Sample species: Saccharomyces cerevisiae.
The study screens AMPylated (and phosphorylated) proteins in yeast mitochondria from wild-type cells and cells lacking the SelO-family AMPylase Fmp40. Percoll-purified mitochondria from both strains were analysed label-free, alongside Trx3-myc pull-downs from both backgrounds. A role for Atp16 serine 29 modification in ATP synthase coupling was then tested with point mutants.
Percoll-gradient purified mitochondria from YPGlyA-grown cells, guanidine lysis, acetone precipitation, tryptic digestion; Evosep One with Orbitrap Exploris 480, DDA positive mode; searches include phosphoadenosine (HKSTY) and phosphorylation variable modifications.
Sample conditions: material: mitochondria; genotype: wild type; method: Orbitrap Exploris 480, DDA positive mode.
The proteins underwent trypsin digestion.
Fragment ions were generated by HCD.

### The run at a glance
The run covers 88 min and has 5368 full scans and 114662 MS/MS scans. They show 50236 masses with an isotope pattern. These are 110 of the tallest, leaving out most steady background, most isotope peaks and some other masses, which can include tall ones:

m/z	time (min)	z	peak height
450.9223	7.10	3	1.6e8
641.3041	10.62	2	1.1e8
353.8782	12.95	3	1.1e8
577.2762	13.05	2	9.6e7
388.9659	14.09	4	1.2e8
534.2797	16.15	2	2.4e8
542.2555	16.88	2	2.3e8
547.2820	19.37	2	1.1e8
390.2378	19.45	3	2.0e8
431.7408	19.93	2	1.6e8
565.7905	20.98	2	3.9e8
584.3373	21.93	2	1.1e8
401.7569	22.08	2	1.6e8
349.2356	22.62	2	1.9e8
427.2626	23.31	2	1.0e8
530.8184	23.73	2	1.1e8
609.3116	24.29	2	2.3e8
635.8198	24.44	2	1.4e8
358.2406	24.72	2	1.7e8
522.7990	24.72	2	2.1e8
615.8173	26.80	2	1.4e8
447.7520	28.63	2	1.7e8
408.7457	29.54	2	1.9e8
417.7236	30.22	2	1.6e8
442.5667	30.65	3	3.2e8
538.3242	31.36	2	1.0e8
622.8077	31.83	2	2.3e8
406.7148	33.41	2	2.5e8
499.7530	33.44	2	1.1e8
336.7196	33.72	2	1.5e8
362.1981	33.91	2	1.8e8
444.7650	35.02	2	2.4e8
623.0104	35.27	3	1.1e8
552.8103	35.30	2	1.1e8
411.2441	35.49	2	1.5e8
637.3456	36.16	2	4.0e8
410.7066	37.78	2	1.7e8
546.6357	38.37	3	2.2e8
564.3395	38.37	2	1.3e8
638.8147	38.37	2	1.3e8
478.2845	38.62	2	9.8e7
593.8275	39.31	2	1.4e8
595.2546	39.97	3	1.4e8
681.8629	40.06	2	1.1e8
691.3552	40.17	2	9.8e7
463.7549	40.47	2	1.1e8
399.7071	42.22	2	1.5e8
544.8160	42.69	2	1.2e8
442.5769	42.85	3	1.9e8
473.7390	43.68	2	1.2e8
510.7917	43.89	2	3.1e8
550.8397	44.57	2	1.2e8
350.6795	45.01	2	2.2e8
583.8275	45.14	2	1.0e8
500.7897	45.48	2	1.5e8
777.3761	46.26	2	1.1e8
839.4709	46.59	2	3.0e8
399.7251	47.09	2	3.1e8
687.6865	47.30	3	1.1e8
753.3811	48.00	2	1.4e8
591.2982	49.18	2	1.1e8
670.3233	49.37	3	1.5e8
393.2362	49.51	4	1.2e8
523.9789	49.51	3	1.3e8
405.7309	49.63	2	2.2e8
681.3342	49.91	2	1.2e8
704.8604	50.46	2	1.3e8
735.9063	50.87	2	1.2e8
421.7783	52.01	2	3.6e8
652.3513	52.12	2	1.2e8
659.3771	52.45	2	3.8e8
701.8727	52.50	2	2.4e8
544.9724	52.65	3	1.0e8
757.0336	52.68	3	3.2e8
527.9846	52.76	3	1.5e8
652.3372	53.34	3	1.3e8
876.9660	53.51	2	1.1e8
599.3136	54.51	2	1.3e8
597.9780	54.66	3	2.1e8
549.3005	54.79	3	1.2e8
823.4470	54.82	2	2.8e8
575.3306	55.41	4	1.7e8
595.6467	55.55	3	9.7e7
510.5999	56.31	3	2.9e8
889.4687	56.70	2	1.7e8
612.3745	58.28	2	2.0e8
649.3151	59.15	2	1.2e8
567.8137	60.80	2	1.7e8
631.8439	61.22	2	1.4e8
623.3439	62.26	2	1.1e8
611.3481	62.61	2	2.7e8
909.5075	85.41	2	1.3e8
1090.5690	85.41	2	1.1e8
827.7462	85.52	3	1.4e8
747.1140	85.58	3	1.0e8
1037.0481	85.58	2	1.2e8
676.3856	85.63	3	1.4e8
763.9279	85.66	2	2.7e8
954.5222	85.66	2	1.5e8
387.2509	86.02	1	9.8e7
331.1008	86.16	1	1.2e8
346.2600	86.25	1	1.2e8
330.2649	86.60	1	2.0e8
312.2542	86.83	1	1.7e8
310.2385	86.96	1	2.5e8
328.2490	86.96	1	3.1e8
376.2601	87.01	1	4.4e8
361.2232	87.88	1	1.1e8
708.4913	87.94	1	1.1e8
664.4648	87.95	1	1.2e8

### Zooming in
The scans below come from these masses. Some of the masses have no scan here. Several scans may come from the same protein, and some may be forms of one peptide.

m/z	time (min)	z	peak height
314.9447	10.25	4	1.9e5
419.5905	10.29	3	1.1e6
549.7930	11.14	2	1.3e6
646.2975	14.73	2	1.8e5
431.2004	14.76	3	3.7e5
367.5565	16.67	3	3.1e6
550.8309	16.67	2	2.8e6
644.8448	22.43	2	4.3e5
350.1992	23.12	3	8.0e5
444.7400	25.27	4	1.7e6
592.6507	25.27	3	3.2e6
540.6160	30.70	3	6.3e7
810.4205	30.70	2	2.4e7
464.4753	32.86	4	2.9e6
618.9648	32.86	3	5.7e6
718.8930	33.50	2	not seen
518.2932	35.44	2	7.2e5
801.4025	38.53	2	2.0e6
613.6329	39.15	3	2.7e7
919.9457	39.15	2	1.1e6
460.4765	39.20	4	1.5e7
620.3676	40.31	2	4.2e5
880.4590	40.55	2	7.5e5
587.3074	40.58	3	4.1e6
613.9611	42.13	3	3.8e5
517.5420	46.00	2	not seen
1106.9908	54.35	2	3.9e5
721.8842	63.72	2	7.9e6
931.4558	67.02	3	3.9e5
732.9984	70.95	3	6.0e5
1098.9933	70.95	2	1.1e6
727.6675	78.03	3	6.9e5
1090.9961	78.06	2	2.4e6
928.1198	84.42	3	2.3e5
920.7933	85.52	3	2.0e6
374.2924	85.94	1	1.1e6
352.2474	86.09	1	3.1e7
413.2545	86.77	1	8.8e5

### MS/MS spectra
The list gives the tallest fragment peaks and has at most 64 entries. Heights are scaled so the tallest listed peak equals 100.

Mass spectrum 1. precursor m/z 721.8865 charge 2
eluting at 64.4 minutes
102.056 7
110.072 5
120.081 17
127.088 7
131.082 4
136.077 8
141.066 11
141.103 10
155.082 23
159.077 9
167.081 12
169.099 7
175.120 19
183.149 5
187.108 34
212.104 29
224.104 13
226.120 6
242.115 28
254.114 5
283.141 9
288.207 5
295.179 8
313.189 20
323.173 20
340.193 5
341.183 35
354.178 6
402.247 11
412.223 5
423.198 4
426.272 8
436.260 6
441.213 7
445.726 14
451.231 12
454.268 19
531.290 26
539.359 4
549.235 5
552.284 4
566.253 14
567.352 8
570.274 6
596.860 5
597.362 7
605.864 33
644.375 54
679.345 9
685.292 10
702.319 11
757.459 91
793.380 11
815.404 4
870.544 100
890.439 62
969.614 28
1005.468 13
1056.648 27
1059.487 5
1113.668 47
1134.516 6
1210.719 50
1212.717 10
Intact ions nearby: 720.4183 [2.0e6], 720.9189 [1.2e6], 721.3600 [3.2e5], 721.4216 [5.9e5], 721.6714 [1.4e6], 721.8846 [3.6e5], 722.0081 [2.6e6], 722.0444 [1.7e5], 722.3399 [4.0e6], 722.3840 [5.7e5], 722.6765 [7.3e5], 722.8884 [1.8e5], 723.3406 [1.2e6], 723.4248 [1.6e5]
Proposed sequence: not identified

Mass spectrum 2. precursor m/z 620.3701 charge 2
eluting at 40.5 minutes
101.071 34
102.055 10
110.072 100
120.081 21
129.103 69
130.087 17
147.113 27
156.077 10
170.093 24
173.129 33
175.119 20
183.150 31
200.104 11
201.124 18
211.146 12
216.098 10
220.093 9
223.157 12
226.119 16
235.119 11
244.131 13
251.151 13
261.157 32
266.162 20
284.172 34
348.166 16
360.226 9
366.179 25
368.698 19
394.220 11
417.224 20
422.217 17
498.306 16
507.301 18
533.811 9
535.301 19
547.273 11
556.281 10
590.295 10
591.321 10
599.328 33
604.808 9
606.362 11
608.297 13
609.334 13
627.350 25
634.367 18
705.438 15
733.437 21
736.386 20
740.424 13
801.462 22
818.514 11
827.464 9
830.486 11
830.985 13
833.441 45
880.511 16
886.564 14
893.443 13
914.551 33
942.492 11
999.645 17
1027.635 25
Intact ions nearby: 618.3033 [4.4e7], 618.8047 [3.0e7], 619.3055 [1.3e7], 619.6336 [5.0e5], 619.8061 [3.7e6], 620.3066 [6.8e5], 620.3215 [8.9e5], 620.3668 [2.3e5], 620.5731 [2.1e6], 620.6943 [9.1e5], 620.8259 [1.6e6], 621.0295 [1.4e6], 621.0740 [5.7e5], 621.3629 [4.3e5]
Proposed sequence: GVQHIVVFVNK (0.99)
From: Elongation factor Tu, mitochondrial (TUF1, P02992)
Annotation: 101.07 is Q immonium, 110.07 is H immonium, 120.08 is F immonium, 129.10 is a2, 130.09 is y1-NH3, 147.11 is y1, 244.13 is y2-NH3, 261.16 is y2, 360.23 is y3, 394.22 is a4, 422.22 is b4, 507.30 is y4, 533.81 is y9-NH3++, 535.30 is b5, 606.36 is y5, 634.37 is b6, 705.44 is y6, 733.44 is b7, 818.51 is y7, 880.51 is b8

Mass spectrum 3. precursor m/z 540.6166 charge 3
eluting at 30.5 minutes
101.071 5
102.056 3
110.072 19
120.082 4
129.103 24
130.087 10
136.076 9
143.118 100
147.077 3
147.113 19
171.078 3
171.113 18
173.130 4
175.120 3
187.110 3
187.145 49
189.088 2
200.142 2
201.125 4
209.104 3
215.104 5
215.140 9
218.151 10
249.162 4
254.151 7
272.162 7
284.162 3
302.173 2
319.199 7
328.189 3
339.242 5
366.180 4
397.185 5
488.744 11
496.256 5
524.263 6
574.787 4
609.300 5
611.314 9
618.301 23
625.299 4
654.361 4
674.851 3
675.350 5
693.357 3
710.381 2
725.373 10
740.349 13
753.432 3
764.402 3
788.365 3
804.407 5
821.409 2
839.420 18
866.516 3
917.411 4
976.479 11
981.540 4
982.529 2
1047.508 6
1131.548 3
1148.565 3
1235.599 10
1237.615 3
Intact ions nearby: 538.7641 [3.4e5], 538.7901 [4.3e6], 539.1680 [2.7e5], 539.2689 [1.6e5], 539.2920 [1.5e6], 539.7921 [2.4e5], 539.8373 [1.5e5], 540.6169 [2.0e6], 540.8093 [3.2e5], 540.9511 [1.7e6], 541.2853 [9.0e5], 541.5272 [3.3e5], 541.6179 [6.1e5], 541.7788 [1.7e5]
Proposed sequence: GITISTAHVEYETAK (0.99)
From: Elongation factor Tu, mitochondrial (TUF1, P02992)
Annotation: 102.06 is E immonium, 110.07 is H immonium, 129.10 is y1-H2O, 130.09 is y1-NH3, 136.08 is Y immonium, 143.12 is a2, 147.11 is y1, 171.08 is int. ST-H2O, 171.11 is b2, 187.15 is int. IT-CO, 189.09 is int. ST, 200.14 is y2-H2O, 201.13 is y2-NH3, 209.10 is int. AH, 215.14 is int. IT, 218.15 is y2, 254.15 is b3-H2O, 272.16 is b3, 302.17 is y3-NH3, 319.20 is y3, 366.18 is int. HVE, 397.19 is int. STAH, 488.74 is y8++, 524.26 is y9++, 574.79 is y10++, 609.30 is y11-H2O++, 611.31 is y5, 618.30 is y11++, 674.85 is y12++, 675.35 is y12++ isotope, 725.37 is y13++, 740.35 is y6, 821.41 is y7-H2O, 839.42 is y7, 976.48 is y8, 1047.51 is y9, 1131.55 is y10-NH3, 1148.57 is y10, 1235.60 is y11

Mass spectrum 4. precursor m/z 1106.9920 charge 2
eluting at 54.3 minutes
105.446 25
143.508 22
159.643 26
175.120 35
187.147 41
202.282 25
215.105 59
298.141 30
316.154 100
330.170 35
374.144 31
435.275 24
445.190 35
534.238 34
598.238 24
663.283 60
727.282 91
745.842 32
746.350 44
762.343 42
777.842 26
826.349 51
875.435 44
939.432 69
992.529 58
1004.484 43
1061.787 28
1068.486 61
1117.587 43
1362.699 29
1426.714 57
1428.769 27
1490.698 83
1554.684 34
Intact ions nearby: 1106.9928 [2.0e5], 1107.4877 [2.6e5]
Proposed sequence: VDTIDDPEM[Oxidation]LELVEM[Dioxidation]EMR (0.50) / VDTIDDPEM[Oxidation]LELVEMEM[Dioxidation]R (0.40)
From: Elongation factor Tu, mitochondrial (TUF1, P02992)
Annotation, assuming the first: 175.12 is y1, 215.11 is b2, 298.14 is b3-H2O, 316.15 is b3, 330.17 is int. DTI, 374.14 is int. PEM[Oxidation], 598.24 is y4, 727.28 is y5, 777.84 is y12++, 826.35 is y6, 939.43 is y7, 1068.49 is y8, 1490.70 is y12-CH4SO, 1554.68 is y12

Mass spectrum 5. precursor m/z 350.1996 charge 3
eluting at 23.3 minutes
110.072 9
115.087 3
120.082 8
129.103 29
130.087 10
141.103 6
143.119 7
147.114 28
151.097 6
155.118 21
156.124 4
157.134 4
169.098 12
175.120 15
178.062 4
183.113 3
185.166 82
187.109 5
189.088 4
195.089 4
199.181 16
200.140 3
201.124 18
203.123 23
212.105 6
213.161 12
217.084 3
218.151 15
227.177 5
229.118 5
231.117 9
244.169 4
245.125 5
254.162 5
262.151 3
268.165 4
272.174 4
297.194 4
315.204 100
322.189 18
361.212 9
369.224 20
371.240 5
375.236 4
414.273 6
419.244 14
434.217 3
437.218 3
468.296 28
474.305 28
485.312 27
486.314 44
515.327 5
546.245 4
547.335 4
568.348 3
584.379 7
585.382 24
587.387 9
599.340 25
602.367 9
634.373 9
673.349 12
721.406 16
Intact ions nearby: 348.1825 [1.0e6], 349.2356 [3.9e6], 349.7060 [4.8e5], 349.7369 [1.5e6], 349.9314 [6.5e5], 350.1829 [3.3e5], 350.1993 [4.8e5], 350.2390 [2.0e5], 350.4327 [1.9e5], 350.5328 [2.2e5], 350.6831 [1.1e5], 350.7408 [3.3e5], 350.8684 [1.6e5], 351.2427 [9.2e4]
Proposed sequence: VDLSSKPFR (0.90)
From: Thioredoxin reductase 2, mitochondrial (TRR2, P38816)
Annotation: 120.08 is F immonium, 175.12 is y1, 187.11 is a2, 322.19 is y2, 361.21 is y6++, 419.24 is y3, 547.34 is y4, 634.37 is y5, 721.41 is y6

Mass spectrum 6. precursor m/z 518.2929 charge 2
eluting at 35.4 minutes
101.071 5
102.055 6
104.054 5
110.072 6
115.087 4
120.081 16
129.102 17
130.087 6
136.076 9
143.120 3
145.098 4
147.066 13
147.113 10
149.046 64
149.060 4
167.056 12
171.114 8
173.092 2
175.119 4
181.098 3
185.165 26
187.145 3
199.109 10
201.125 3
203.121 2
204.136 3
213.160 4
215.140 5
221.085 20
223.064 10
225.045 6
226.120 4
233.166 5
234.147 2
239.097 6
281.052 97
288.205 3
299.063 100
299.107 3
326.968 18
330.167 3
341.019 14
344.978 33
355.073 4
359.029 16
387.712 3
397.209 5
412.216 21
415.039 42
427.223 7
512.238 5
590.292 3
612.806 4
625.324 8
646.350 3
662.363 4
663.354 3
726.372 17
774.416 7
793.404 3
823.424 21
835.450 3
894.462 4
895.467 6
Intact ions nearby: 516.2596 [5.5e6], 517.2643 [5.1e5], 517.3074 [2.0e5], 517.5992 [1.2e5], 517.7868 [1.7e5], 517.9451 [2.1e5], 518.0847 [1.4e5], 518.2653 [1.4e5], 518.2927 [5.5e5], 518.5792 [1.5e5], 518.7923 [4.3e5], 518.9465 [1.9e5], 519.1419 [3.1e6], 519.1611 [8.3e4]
Proposed sequence: LVPTLDYSK (0.99)
From: Required for respiratory growth protein 8, mitochondrial (RRG8, Q06109)
Annotation: 129.10 is y1-H2O, 130.09 is y1-NH3, 136.08 is Y immonium, 147.11 is y1, 185.17 is a2, 213.16 is b2, 234.15 is y2, 397.21 is y3, 412.22 is y7++, 512.24 is y4, 625.32 is y5, 726.37 is y6, 823.42 is y7

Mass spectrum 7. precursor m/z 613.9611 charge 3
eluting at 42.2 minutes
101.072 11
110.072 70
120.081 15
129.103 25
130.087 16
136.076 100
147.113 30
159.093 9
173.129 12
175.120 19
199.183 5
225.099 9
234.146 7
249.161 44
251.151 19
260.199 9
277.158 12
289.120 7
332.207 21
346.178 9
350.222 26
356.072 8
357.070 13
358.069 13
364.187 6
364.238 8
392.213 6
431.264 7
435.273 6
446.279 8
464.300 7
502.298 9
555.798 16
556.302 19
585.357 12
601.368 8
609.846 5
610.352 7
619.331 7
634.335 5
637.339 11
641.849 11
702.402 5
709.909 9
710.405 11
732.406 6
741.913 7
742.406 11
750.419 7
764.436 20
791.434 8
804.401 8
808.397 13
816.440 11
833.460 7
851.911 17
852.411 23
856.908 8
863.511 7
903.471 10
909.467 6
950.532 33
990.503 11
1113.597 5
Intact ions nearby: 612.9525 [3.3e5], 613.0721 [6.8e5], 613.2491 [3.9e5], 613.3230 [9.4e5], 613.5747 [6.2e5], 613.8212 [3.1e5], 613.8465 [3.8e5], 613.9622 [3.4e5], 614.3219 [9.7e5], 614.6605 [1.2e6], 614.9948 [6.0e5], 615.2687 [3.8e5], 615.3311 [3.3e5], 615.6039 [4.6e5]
Proposed sequence: HSGFGEN[Deamidated]YRPQMFIR (0.70)
From: Elongation factor Tu, mitochondrial (TUF1, P02992), if the peptide is right
Annotation: 101.07 is Q immonium, 110.07 is H immonium, 120.08 is F immonium, 136.08 is Y immonium, 175.12 is y1, 225.10 is b2, 435.27 is y3, 555.80 is y8++, 556.30 is y8++ isotope, 791.43 is y6, 808.40 is y13++, 851.91 is y14++, 852.41 is y14++ isotope

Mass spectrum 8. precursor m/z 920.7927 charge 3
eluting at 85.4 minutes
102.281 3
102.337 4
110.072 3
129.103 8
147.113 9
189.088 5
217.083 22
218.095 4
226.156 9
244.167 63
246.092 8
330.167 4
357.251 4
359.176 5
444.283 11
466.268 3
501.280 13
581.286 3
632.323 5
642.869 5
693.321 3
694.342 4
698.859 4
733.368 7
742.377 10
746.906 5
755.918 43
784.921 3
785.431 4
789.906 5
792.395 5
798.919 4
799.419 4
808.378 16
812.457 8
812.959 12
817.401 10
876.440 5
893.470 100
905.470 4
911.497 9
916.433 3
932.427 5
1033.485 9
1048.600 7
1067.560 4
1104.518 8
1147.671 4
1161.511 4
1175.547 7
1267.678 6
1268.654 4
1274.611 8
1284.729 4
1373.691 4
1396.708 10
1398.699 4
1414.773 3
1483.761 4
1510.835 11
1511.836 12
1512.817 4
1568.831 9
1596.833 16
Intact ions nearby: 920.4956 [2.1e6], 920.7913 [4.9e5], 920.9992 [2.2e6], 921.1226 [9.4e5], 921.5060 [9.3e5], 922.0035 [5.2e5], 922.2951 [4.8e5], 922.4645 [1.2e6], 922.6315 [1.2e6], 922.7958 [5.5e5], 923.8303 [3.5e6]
Proposed sequence: NMITGAAQMDGAIIVVAATDGQMPQTR (0.90)
From: Elongation factor Tu, mitochondrial (TUF1, P02992)
Annotation: 218.10 is a2, 246.09 is b2, 359.18 is b3, 501.28 is y4, 632.32 is y5, 742.38 is y6-H2O, 817.40 is y7, 932.43 is y8, 1033.49 is y9, 1104.52 is y10, 1161.51 is b12, 1175.55 is y11, 1274.61 is b13, 1373.69 is y13

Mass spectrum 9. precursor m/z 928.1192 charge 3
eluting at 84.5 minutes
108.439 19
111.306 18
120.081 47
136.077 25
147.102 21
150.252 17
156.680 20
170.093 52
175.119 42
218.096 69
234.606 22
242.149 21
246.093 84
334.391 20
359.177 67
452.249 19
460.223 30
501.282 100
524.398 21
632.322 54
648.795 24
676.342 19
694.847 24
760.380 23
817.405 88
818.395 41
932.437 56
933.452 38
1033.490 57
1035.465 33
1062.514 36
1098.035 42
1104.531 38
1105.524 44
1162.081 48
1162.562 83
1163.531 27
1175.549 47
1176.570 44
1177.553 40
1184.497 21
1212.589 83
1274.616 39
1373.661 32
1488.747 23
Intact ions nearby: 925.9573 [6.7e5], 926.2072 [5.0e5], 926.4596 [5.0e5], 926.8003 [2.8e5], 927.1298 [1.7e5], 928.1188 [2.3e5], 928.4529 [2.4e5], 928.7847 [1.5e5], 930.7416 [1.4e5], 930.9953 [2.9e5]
Compared with scan 8, the neutral mass is about 21.98 Da heavier. The peaks in common include scan 8's y4, y5, y7, y8, y9, y10, y11 and y13.
Proposed sequence: NMITGAAQMDGAIIVVAATDGQMPQTR + a sodium ion in place of a proton (+21.982 Da) (site open) (0.90)
From: Elongation factor Tu, mitochondrial (TUF1, P02992)
Annotation: 175.12 is y1, 218.10 is a2, 242.15 is int. GAI, 246.09 is b2, 359.18 is b3, 460.22 is b4, 501.28 is y4, 632.32 is y5, 760.38 is y6, 817.41 is y7, 932.44 is y8, 1033.49 is y9, 1062.51 is y20++, 1098.04 is y21++, 1104.53 is y10, 1105.52 is y10 isotope, 1162.08 is y23++, 1175.55 is y11, 1212.59 is y24++, 1274.62 is y12, 1373.66 is y13

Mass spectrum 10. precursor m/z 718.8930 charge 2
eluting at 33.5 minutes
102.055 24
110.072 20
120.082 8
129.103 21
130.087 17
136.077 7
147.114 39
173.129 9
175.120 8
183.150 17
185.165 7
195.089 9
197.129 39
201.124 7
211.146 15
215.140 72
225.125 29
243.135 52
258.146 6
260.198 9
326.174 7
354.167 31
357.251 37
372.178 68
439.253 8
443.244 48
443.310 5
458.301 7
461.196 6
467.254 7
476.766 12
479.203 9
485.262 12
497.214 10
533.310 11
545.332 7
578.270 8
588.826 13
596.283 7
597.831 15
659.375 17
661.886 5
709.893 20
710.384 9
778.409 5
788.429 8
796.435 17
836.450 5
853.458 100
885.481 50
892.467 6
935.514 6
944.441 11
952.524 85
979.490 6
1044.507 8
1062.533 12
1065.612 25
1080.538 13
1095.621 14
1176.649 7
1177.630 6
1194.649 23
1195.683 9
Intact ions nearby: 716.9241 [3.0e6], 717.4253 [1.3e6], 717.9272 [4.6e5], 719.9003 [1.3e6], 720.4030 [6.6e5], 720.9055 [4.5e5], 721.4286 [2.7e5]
Proposed sequence: ELEIVGHNSTPLK (0.99)
From: Elongation factor Tu, mitochondrial (TUF1, P02992)
Annotation: 102.06 is a1, 110.07 is H immonium, 129.10 is y1-H2O, 130.09 is y1-NH3, 147.11 is y1, 183.15 is int. PL-CO, 195.09 is int. GH, 211.15 is int. PL, 215.14 is a2, 225.13 is b2-H2O, 243.14 is b2, 260.20 is y2, 354.17 is b3-H2O, 357.25 is y3, 372.18 is b3, 458.30 is y4, 467.25 is b4-H2O, 476.77 is y9++, 485.26 is b4, 533.31 is y10++, 545.33 is y5, 588.83 is y11-H2O++, 597.83 is y11++, 659.38 is y6, 709.89 is prec-H2O++, 710.38 is prec-NH3++, 778.41 is b7, 796.44 is y7, 853.46 is y8, 952.52 is y9, 979.49 is b9, 1062.53 is b10-H2O, 1065.61 is y10, 1080.54 is b10, 1176.65 is y11-H2O, 1177.63 is y11-NH3, 1194.65 is y11

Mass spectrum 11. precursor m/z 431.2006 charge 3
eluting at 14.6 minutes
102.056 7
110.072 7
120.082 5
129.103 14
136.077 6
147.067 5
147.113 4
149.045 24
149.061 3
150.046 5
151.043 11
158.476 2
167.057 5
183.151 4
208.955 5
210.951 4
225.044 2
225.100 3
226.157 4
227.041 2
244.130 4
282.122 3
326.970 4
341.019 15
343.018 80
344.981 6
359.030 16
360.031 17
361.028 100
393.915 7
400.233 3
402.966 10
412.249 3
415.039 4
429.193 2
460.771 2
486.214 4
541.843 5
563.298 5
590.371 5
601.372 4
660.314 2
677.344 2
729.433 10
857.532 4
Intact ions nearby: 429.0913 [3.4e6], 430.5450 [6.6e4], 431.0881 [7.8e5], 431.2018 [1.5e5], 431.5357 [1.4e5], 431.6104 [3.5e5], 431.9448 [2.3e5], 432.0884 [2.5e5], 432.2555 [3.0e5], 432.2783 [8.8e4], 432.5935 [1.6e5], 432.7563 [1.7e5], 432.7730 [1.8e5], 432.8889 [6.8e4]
Proposed sequence: HSGFGENYRPQ (0.90)
From: Elongation factor Tu, mitochondrial (TUF1, P02992)
Annotation: 102.06 is E immonium, 110.07 is H immonium, 120.08 is F immonium, 136.08 is Y immonium, 225.10 is b2, 244.13 is y2, 282.12 is b3, 400.23 is y3, 429.19 is b4, 486.21 is b5, 563.30 is y4, 660.31 is y5-NH3, 677.34 is y5

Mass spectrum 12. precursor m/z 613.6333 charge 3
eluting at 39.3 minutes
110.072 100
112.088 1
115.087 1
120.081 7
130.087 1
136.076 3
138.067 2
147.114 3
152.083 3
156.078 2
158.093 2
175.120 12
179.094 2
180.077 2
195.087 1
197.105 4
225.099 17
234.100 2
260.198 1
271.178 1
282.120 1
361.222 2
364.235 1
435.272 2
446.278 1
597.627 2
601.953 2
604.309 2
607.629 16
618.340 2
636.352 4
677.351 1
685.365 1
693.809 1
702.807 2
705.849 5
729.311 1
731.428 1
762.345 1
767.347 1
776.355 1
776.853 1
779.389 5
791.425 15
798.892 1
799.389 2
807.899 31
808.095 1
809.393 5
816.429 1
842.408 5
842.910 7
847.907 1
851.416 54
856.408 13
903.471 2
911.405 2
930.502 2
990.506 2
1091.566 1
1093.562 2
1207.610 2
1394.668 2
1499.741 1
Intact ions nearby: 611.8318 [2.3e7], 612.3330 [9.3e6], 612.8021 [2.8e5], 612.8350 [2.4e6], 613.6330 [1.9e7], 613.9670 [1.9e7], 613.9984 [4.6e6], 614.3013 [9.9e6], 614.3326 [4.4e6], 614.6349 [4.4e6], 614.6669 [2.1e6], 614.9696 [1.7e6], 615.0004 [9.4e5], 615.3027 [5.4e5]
Against scan 11, the neutral mass is about 547.30 Da heavier. The peaks in common include that scan's b2 and b3. Shifted by that mass: that scan's y2 to 791.43 (y6 here).
Proposed sequence: HSGFGENYRPQMFIR (0.99)
From: Elongation factor Tu, mitochondrial (TUF1, P02992)
Annotation: 110.07 is H immonium, 112.09 is R-NH3 immonium, 120.08 is F immonium, 136.08 is Y immonium, 158.09 is y1-NH3, 175.12 is y1, 197.11 is a2, 225.10 is b2, 271.18 is y2-NH3, 282.12 is b3, 435.27 is y3, 604.31 is y9-NH3++, 607.63 is prec-H2O+++, 677.35 is y10++, 693.81 is b12-H2O++, 702.81 is b12++, 705.85 is y11++, 767.35 is b13-H2O++, 776.36 is b13++, 776.85 is b13++ isotope, 779.39 is y12++, 791.43 is y6, 798.89 is y13-H2O++, 799.39 is y13-NH3++, 807.90 is y13++, 842.41 is y14-H2O++, 842.91 is y14-NH3++, 851.42 is y14++, 930.50 is y7-NH3, 1093.56 is y8-NH3, 1207.61 is y9-NH3

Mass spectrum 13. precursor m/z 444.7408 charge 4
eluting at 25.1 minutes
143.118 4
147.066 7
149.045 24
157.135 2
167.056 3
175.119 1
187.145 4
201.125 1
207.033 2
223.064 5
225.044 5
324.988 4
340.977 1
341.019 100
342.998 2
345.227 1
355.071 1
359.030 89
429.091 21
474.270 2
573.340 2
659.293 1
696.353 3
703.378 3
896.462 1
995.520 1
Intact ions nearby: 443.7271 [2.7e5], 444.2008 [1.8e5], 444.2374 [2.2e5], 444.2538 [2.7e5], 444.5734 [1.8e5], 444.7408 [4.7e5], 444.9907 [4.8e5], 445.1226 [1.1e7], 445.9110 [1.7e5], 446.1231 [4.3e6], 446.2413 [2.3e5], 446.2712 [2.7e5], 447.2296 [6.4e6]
Against scan 3, the neutral mass is about 156.11 Da heavier. Shifted by that mass, divided by the ion's charge: that scan's y6 to 896.46 (y7 here), y7 to 995.52 (y8 here), y11++ to 696.35 (y12++ here).
Proposed sequence: GITISTAHVEYETAKR (0.90)
From: Elongation factor Tu, mitochondrial (TUF1, P02992)
Annotation: 143.12 is a2, 175.12 is y1, 696.35 is y12++, 896.46 is y7, 995.52 is y8

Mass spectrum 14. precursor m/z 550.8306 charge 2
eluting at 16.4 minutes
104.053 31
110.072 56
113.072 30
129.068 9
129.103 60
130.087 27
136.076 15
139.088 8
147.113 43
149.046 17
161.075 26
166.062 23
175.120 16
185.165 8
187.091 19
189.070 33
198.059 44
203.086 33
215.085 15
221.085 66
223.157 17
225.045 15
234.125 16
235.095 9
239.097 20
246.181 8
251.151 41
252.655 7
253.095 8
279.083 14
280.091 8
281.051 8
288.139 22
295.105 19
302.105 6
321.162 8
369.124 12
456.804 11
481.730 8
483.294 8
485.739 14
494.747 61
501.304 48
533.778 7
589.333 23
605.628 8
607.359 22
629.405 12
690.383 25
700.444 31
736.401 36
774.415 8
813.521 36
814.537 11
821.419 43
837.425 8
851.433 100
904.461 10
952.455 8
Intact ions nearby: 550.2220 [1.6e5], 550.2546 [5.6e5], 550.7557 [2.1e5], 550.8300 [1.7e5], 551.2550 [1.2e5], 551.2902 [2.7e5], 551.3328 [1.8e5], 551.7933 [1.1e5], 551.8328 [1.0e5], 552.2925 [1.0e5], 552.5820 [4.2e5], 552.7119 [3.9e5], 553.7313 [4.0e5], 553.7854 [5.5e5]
Proposed sequence: GMVLAKPGTVK (0.99)
From: Elongation factor Tu, mitochondrial (TUF1, P02992)
Annotation: 104.05 is M immonium, 129.10 is y1-H2O, 130.09 is y1-NH3, 147.11 is y1, 161.08 is a2, 189.07 is b2, 246.18 is y2, 251.15 is y5++, 288.14 is b3, 456.80 is y9++, 483.29 is y5-H2O, 501.30 is y5, 629.41 is y6, 700.44 is y7, 813.52 is y8

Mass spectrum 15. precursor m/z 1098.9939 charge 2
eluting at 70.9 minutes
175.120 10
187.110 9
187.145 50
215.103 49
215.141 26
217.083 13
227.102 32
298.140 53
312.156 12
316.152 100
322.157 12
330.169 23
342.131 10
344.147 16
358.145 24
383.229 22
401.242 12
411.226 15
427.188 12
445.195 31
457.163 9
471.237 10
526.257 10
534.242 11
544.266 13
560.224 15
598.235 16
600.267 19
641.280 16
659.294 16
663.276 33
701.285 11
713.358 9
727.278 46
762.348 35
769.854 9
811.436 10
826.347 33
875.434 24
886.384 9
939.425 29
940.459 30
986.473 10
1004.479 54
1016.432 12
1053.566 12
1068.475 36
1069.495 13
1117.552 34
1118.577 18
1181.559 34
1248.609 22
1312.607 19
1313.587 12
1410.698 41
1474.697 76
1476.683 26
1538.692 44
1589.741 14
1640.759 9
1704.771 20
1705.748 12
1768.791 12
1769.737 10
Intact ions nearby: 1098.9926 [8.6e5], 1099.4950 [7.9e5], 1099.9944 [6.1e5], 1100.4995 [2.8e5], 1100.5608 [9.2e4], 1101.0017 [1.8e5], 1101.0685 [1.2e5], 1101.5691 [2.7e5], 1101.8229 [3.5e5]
Proposed sequence: VDTIDDPEMLELVEM[Oxidation]EM[Oxidation]R (0.99)
From: Elongation factor Tu, mitochondrial (TUF1, P02992)
Annotation: 175.12 is y1, 187.11 is a2, 215.10 is b2, 298.14 is b3-H2O, 312.16 is int. DTI-H2O, 316.15 is b3, 322.16 is y2, 330.17 is int. DTI, 342.13 is int. DPE, 344.15 is int. IDD, 358.15 is int. PEM, 411.23 is b4-H2O, 445.20 is int. DTID, 526.26 is b5-H2O, 544.27 is b5, 598.24 is y4, 641.28 is b6-H2O, 659.29 is b6, 663.28 is y5-CH4SO, 713.36 is int. PEMLEL, 727.28 is y5, 762.35 is y6-CH4SO, 769.85 is y12++, 826.35 is y6, 875.43 is y7-CH4SO, 939.43 is y7, 1004.48 is y8-CH4SO, 1016.43 is b9, 1068.48 is y8, 1181.56 is y9, 1248.61 is y10-CH4SO, 1312.61 is y10, 1474.70 is y12-CH4SO, 1538.69 is y12

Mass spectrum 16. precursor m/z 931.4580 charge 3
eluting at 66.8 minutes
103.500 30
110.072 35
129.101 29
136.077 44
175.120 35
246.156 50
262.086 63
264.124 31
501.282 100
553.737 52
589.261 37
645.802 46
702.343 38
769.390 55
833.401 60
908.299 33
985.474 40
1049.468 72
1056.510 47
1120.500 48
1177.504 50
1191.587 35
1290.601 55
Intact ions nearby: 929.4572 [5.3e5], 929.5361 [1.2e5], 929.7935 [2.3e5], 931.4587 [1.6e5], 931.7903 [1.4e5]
Proposed sequence: NM[Oxidation]ITGAAQMDGAIIVVAATDGQM[Oxidation]PQTR (0.80) / NMITGAAQM[Oxidation]DGAIIVVAATDGQM[Oxidation]PQTR (0.05)
From: Elongation factor Tu, mitochondrial (TUF1, P02992)
Annotation, assuming the first: 175.12 is y1, 262.09 is b2, 501.28 is y4, 645.80 is y12++, 833.40 is y7, 985.47 is y9-CH4SO, 1049.47 is y9, 1056.51 is y10-CH4SO, 1120.50 is y10, 1177.50 is b12, 1290.60 is b13

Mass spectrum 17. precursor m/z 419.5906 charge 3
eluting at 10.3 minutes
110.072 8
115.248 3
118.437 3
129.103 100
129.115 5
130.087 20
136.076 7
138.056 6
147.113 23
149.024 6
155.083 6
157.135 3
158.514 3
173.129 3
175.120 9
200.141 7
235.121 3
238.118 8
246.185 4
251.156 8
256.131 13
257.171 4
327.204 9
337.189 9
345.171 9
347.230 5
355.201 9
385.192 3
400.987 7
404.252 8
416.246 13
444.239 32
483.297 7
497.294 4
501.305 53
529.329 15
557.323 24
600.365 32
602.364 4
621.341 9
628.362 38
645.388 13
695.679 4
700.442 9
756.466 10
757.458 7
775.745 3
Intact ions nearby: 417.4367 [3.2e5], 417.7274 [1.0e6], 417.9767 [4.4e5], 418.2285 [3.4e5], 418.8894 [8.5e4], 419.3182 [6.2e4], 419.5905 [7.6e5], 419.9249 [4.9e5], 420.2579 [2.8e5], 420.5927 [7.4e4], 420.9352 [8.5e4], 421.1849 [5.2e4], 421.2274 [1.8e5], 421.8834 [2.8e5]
Relative to scan 14, the neutral mass is about 156.10 Da heavier. Recurring here: scan 14's y1, y2, y5, y5++ and y7. Moved by the same mass: scan 14's b2 to 345.17 (b3 here), b3 to 444.24 (b4 here).
Proposed sequence: RGMVLAKPGTVK (0.99)
From: Elongation factor Tu, mitochondrial (TUF1, P02992)
Annotation: 129.10 is y1-H2O, 129.12 is a1, 130.09 is y1-NH3, 147.11 is y1, 155.08 is int. PG, 200.14 is int. AK, 238.12 is int. PGT-H2O, 246.19 is y2, 251.16 is y5++, 256.13 is int. PGT, 345.17 is b3, 347.23 is y3, 355.20 is int. PGTV, 404.25 is y4, 416.25 is a4, 444.24 is b4, 483.30 is y5-H2O, 497.29 is b10-H2O++, 501.31 is y5, 529.33 is a5, 557.32 is b5, 600.37 is a6, 628.36 is b6, 700.44 is y7

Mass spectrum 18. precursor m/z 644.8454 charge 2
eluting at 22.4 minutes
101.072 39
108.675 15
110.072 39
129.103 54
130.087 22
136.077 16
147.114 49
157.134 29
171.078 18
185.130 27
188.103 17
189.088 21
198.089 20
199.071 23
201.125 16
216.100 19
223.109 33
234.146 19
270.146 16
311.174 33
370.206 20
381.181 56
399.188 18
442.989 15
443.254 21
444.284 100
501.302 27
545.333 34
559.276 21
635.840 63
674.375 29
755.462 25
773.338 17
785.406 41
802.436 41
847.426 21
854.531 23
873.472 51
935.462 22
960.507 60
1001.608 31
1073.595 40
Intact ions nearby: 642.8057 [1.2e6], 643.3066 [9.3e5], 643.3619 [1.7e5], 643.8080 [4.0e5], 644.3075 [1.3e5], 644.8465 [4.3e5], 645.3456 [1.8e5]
Proposed sequence: QSLSAQETPSLK (0.99)
From: Mitochondrial distribution and morphology protein 32 (MDM32, Q12171)
Annotation: 101.07 is a1, 129.10 is y1-H2O, 130.09 is y1-NH3, 147.11 is y1, 188.10 is a2, 198.09 is b2-H2O, 199.07 is b2-NH3, 201.13 is int. SL, 216.10 is b2, 311.17 is b3-H2O, 399.19 is b4-NH3, 444.28 is y4, 545.33 is y5, 635.84 is prec-H2O++, 674.38 is y6, 785.41 is y7-NH3, 802.44 is y7, 873.47 is y8, 960.51 is y9, 1073.60 is y10

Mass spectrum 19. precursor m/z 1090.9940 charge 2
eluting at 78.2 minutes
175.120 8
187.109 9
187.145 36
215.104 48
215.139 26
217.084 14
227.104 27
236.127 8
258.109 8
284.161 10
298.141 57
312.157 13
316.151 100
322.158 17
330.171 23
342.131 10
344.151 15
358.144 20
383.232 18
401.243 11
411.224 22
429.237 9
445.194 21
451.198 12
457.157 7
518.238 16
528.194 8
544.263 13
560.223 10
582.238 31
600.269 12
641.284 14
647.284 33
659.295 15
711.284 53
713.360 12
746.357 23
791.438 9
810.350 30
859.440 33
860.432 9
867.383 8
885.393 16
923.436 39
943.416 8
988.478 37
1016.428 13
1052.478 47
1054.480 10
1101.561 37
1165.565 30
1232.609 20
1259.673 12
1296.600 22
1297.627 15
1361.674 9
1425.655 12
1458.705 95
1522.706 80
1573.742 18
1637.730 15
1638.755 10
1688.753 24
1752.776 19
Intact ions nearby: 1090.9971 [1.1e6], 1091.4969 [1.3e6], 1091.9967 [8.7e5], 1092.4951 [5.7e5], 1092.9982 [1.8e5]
Relative to scan 15, the neutral mass is about 16.00 Da lighter. Recurring here: scan 15's b2, b3, b5, b6, b9, y1 and y2. Moved by the same mass: that scan's y4 to 582.24, y5 to 711.28, y6 to 810.35, y7 to 923.44, y8 to 1052.48.
Proposed sequence: VDTIDDPEMLELVEMEM[Oxidation]R (0.99)
From: Elongation factor Tu, mitochondrial (TUF1, P02992)
Annotation: 175.12 is y1, 187.11 is a2, 187.15 is int. TI-CO, 215.10 is b2, 215.14 is int. TI, 217.08 is int. DT, 227.10 is int. PE, 298.14 is b3-H2O, 316.15 is b3, 322.16 is y2, 342.13 is int. DPE, 358.14 is int. PEM, 401.24 is a4, 411.22 is b4-H2O, 429.24 is b4, 445.19 is int. DTID, 451.20 is y3, 457.16 is int. DDPE, 518.24 is y4-CH4SO, 544.26 is b5, 582.24 is y4, 600.27 is int. PEMLE, 641.28 is b6-H2O, 647.28 is y5-CH4SO, 659.30 is b6, 711.28 is y5, 713.36 is int. PEMLEL, 746.36 is y6-CH4SO, 810.35 is y6, 859.44 is y7-CH4SO, 867.38 is b8-H2O, 885.39 is b8, 923.44 is y7, 988.48 is y8-CH4SO, 1016.43 is b9, 1052.48 is y8, 1101.56 is y9-CH4SO, 1165.57 is y9, 1232.61 is y10-CH4SO, 1296.60 is y10, 1425.66 is y11, 1458.71 is y12-CH4SO, 1522.71 is y12, 1637.73 is y13, 1688.75 is y14-CH4SO, 1752.78 is y14

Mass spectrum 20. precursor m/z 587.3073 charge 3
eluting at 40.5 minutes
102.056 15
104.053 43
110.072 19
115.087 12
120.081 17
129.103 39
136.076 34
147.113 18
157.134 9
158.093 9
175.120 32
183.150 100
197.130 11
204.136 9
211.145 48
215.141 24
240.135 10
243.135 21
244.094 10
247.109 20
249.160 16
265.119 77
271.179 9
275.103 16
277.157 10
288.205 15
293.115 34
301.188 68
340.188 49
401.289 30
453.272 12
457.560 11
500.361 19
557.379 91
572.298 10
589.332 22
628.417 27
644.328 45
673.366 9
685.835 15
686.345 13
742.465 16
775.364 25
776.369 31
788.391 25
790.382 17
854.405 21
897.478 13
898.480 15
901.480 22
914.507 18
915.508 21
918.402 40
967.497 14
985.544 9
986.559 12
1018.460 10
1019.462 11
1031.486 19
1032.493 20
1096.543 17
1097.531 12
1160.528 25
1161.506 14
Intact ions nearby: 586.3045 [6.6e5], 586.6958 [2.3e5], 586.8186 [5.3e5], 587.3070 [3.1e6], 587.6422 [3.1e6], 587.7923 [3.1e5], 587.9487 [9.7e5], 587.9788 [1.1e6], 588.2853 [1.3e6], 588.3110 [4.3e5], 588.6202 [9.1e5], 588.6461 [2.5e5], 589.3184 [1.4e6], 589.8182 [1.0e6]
Proposed sequence: KELDSAMAGDNAGVLLR (0.99)
From: Elongation factor Tu, mitochondrial (TUF1, P02992)
Annotation: 102.06 is E immonium, 104.05 is M immonium, 158.09 is y1-NH3, 175.12 is y1, 240.14 is b2-H2O, 244.09 is int. AGD, 271.18 is y2-NH3, 288.21 is y2, 401.29 is y3, 500.36 is y4, 557.38 is y5, 628.42 is y6, 644.33 is b6, 686.35 is y14-H2O++, 742.47 is y7, 775.36 is b7, 897.48 is y9-NH3, 914.51 is y9, 985.54 is y10, 1018.46 is b10, 1019.46 is b10 isotope

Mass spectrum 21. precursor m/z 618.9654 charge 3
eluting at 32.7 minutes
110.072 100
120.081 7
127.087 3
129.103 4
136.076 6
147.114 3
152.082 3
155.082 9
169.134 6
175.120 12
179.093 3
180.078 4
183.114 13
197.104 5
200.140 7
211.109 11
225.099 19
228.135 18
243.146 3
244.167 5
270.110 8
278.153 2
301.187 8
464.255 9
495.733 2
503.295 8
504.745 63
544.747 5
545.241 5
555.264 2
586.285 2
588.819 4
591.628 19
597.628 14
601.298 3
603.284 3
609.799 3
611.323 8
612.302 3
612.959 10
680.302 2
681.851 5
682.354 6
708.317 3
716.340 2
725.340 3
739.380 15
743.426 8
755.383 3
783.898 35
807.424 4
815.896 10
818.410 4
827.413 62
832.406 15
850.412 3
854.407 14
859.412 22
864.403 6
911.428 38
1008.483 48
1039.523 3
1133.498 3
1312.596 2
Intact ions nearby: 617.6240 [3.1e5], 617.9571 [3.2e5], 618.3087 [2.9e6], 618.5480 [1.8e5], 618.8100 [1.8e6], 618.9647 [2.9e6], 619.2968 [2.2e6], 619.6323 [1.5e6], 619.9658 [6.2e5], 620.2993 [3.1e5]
Relative to scan 12, this peptide measures about 16.00 Da heavier. Shared peaks include scan 12's b2 and y1. Shifted by that mass, divided by the ion's charge: scan 12's y6 to 807.42, y13++ to 815.90, y14++ to 859.41.
Proposed sequence: HSGFGENYRPQM[Oxidation]FIR (0.90)
From: Elongation factor Tu, mitochondrial (TUF1, P02992)
Annotation: 110.07 is H immonium, 120.08 is F immonium, 136.08 is Y immonium, 175.12 is y1, 197.10 is a2, 225.10 is b2, 597.63 is prec-CH4SO+++, 612.30 is y9-NH3++, 612.96 is prec-H2O+++, 743.43 is y6-CH4SO, 783.90 is y13-CH4SO++, 807.42 is y6, 815.90 is y13++, 827.41 is y14-CH4SO++, 850.41 is y14-H2O++, 859.41 is y14++
Likely also present: LNPGDGAFYGPK, 2+, precursor 618.31. Ions: 147.11 is y1, 228.14 is b2, 244.17 is y2, 301.19 is y3, 464.26 is y4, 611.32 is y5, 682.35 is y6, 739.38 is y7, 854.41 is y8, 911.43 is y9, 1008.48 is y10

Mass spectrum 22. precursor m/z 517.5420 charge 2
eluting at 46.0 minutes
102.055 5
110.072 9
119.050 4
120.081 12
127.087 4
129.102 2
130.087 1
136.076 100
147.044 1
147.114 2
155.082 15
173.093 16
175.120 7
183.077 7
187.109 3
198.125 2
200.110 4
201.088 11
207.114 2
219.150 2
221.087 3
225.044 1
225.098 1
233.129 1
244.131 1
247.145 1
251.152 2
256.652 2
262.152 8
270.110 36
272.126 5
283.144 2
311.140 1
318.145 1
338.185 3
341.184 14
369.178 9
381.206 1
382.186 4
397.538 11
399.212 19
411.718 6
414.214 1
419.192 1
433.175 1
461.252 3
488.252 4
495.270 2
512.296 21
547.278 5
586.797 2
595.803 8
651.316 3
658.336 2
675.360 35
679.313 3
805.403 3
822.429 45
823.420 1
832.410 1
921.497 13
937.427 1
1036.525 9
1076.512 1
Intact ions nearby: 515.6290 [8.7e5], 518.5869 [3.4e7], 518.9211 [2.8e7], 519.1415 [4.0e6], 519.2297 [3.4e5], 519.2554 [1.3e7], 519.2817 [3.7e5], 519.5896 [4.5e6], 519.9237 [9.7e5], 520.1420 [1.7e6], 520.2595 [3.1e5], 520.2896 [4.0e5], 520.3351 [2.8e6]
Proposed sequence: unidentified

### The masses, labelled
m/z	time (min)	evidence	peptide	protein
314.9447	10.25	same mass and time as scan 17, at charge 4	RGMVLAKPGTVK	TUF1
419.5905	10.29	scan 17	RGMVLAKPGTVK	TUF1
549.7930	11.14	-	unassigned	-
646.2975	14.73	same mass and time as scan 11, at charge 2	HSGFGENYRPQ	TUF1
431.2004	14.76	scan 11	HSGFGENYRPQ	TUF1
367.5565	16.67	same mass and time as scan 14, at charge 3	GMVLAKPGTVK	TUF1
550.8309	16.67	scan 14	GMVLAKPGTVK	TUF1
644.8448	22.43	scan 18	QSLSAQETPSLK	MDM32
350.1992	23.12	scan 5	VDLSSKPFR	TRR2
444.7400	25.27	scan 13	GITISTAHVEYETAKR	TUF1
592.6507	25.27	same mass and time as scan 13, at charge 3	GITISTAHVEYETAKR	TUF1
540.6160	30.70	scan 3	GITISTAHVEYETAK	TUF1
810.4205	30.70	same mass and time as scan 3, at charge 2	GITISTAHVEYETAK	TUF1
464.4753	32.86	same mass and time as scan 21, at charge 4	HSGFGENYRPQM[Oxidation]FIR	TUF1
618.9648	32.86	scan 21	HSGFGENYRPQM[Oxidation]FIR	TUF1
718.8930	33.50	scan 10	ELEIVGHNSTPLK	TUF1
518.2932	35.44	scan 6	LVPTLDYSK	RRG8
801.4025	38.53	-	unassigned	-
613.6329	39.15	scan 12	HSGFGENYRPQMFIR	TUF1
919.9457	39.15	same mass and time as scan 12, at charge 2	HSGFGENYRPQMFIR	TUF1
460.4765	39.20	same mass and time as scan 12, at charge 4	HSGFGENYRPQMFIR	TUF1
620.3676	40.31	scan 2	GVQHIVVFVNK	TUF1
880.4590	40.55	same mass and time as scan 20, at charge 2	KELDSAMAGDNAGVLLR	TUF1
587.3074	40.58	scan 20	KELDSAMAGDNAGVLLR	TUF1
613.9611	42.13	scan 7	HSGFGEN[Deamidated]YRPQMFIR (uncertain)	TUF1, if the peptide is right
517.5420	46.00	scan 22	unassigned	-
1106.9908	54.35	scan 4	VDTIDDPEM[Oxidation]LELVEM[Dioxidation]EMR (site uncertain)	TUF1
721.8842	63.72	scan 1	unassigned	-
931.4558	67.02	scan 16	NM[Oxidation]ITGAAQMDGAIIVVAATDGQM[Oxidation]PQTR (site uncertain)	TUF1
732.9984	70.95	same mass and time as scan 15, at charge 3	VDTIDDPEMLELVEM[Oxidation]EM[Oxidation]R	TUF1
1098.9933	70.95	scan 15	VDTIDDPEMLELVEM[Oxidation]EM[Oxidation]R	TUF1
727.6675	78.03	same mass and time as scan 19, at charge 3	VDTIDDPEMLELVEMEM[Oxidation]R	TUF1
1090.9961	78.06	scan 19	VDTIDDPEMLELVEMEM[Oxidation]R	TUF1
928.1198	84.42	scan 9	NMITGAAQMDGAIIVVAATDGQMPQTR plus a sodium ion in place of a proton (+21.982 Da), site not determined	TUF1
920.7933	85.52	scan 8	NMITGAAQMDGAIIVVAATDGQMPQTR	TUF1
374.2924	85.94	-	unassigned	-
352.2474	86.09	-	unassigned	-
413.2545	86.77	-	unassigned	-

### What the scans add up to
- Scans 2, 3, 4, 8, 9, 10, 11, 12, 13, 14, 15, 16, 17, 19, 20 and 21: 11 peptides of Elongation factor Tu, mitochondrial (TUF1, P02992). These scans cover residues 96-111, 127-153, 163-191, 280-292, 303-319, 328-339 and 359-373 of its 437 residues. Scan 7 may belong here too.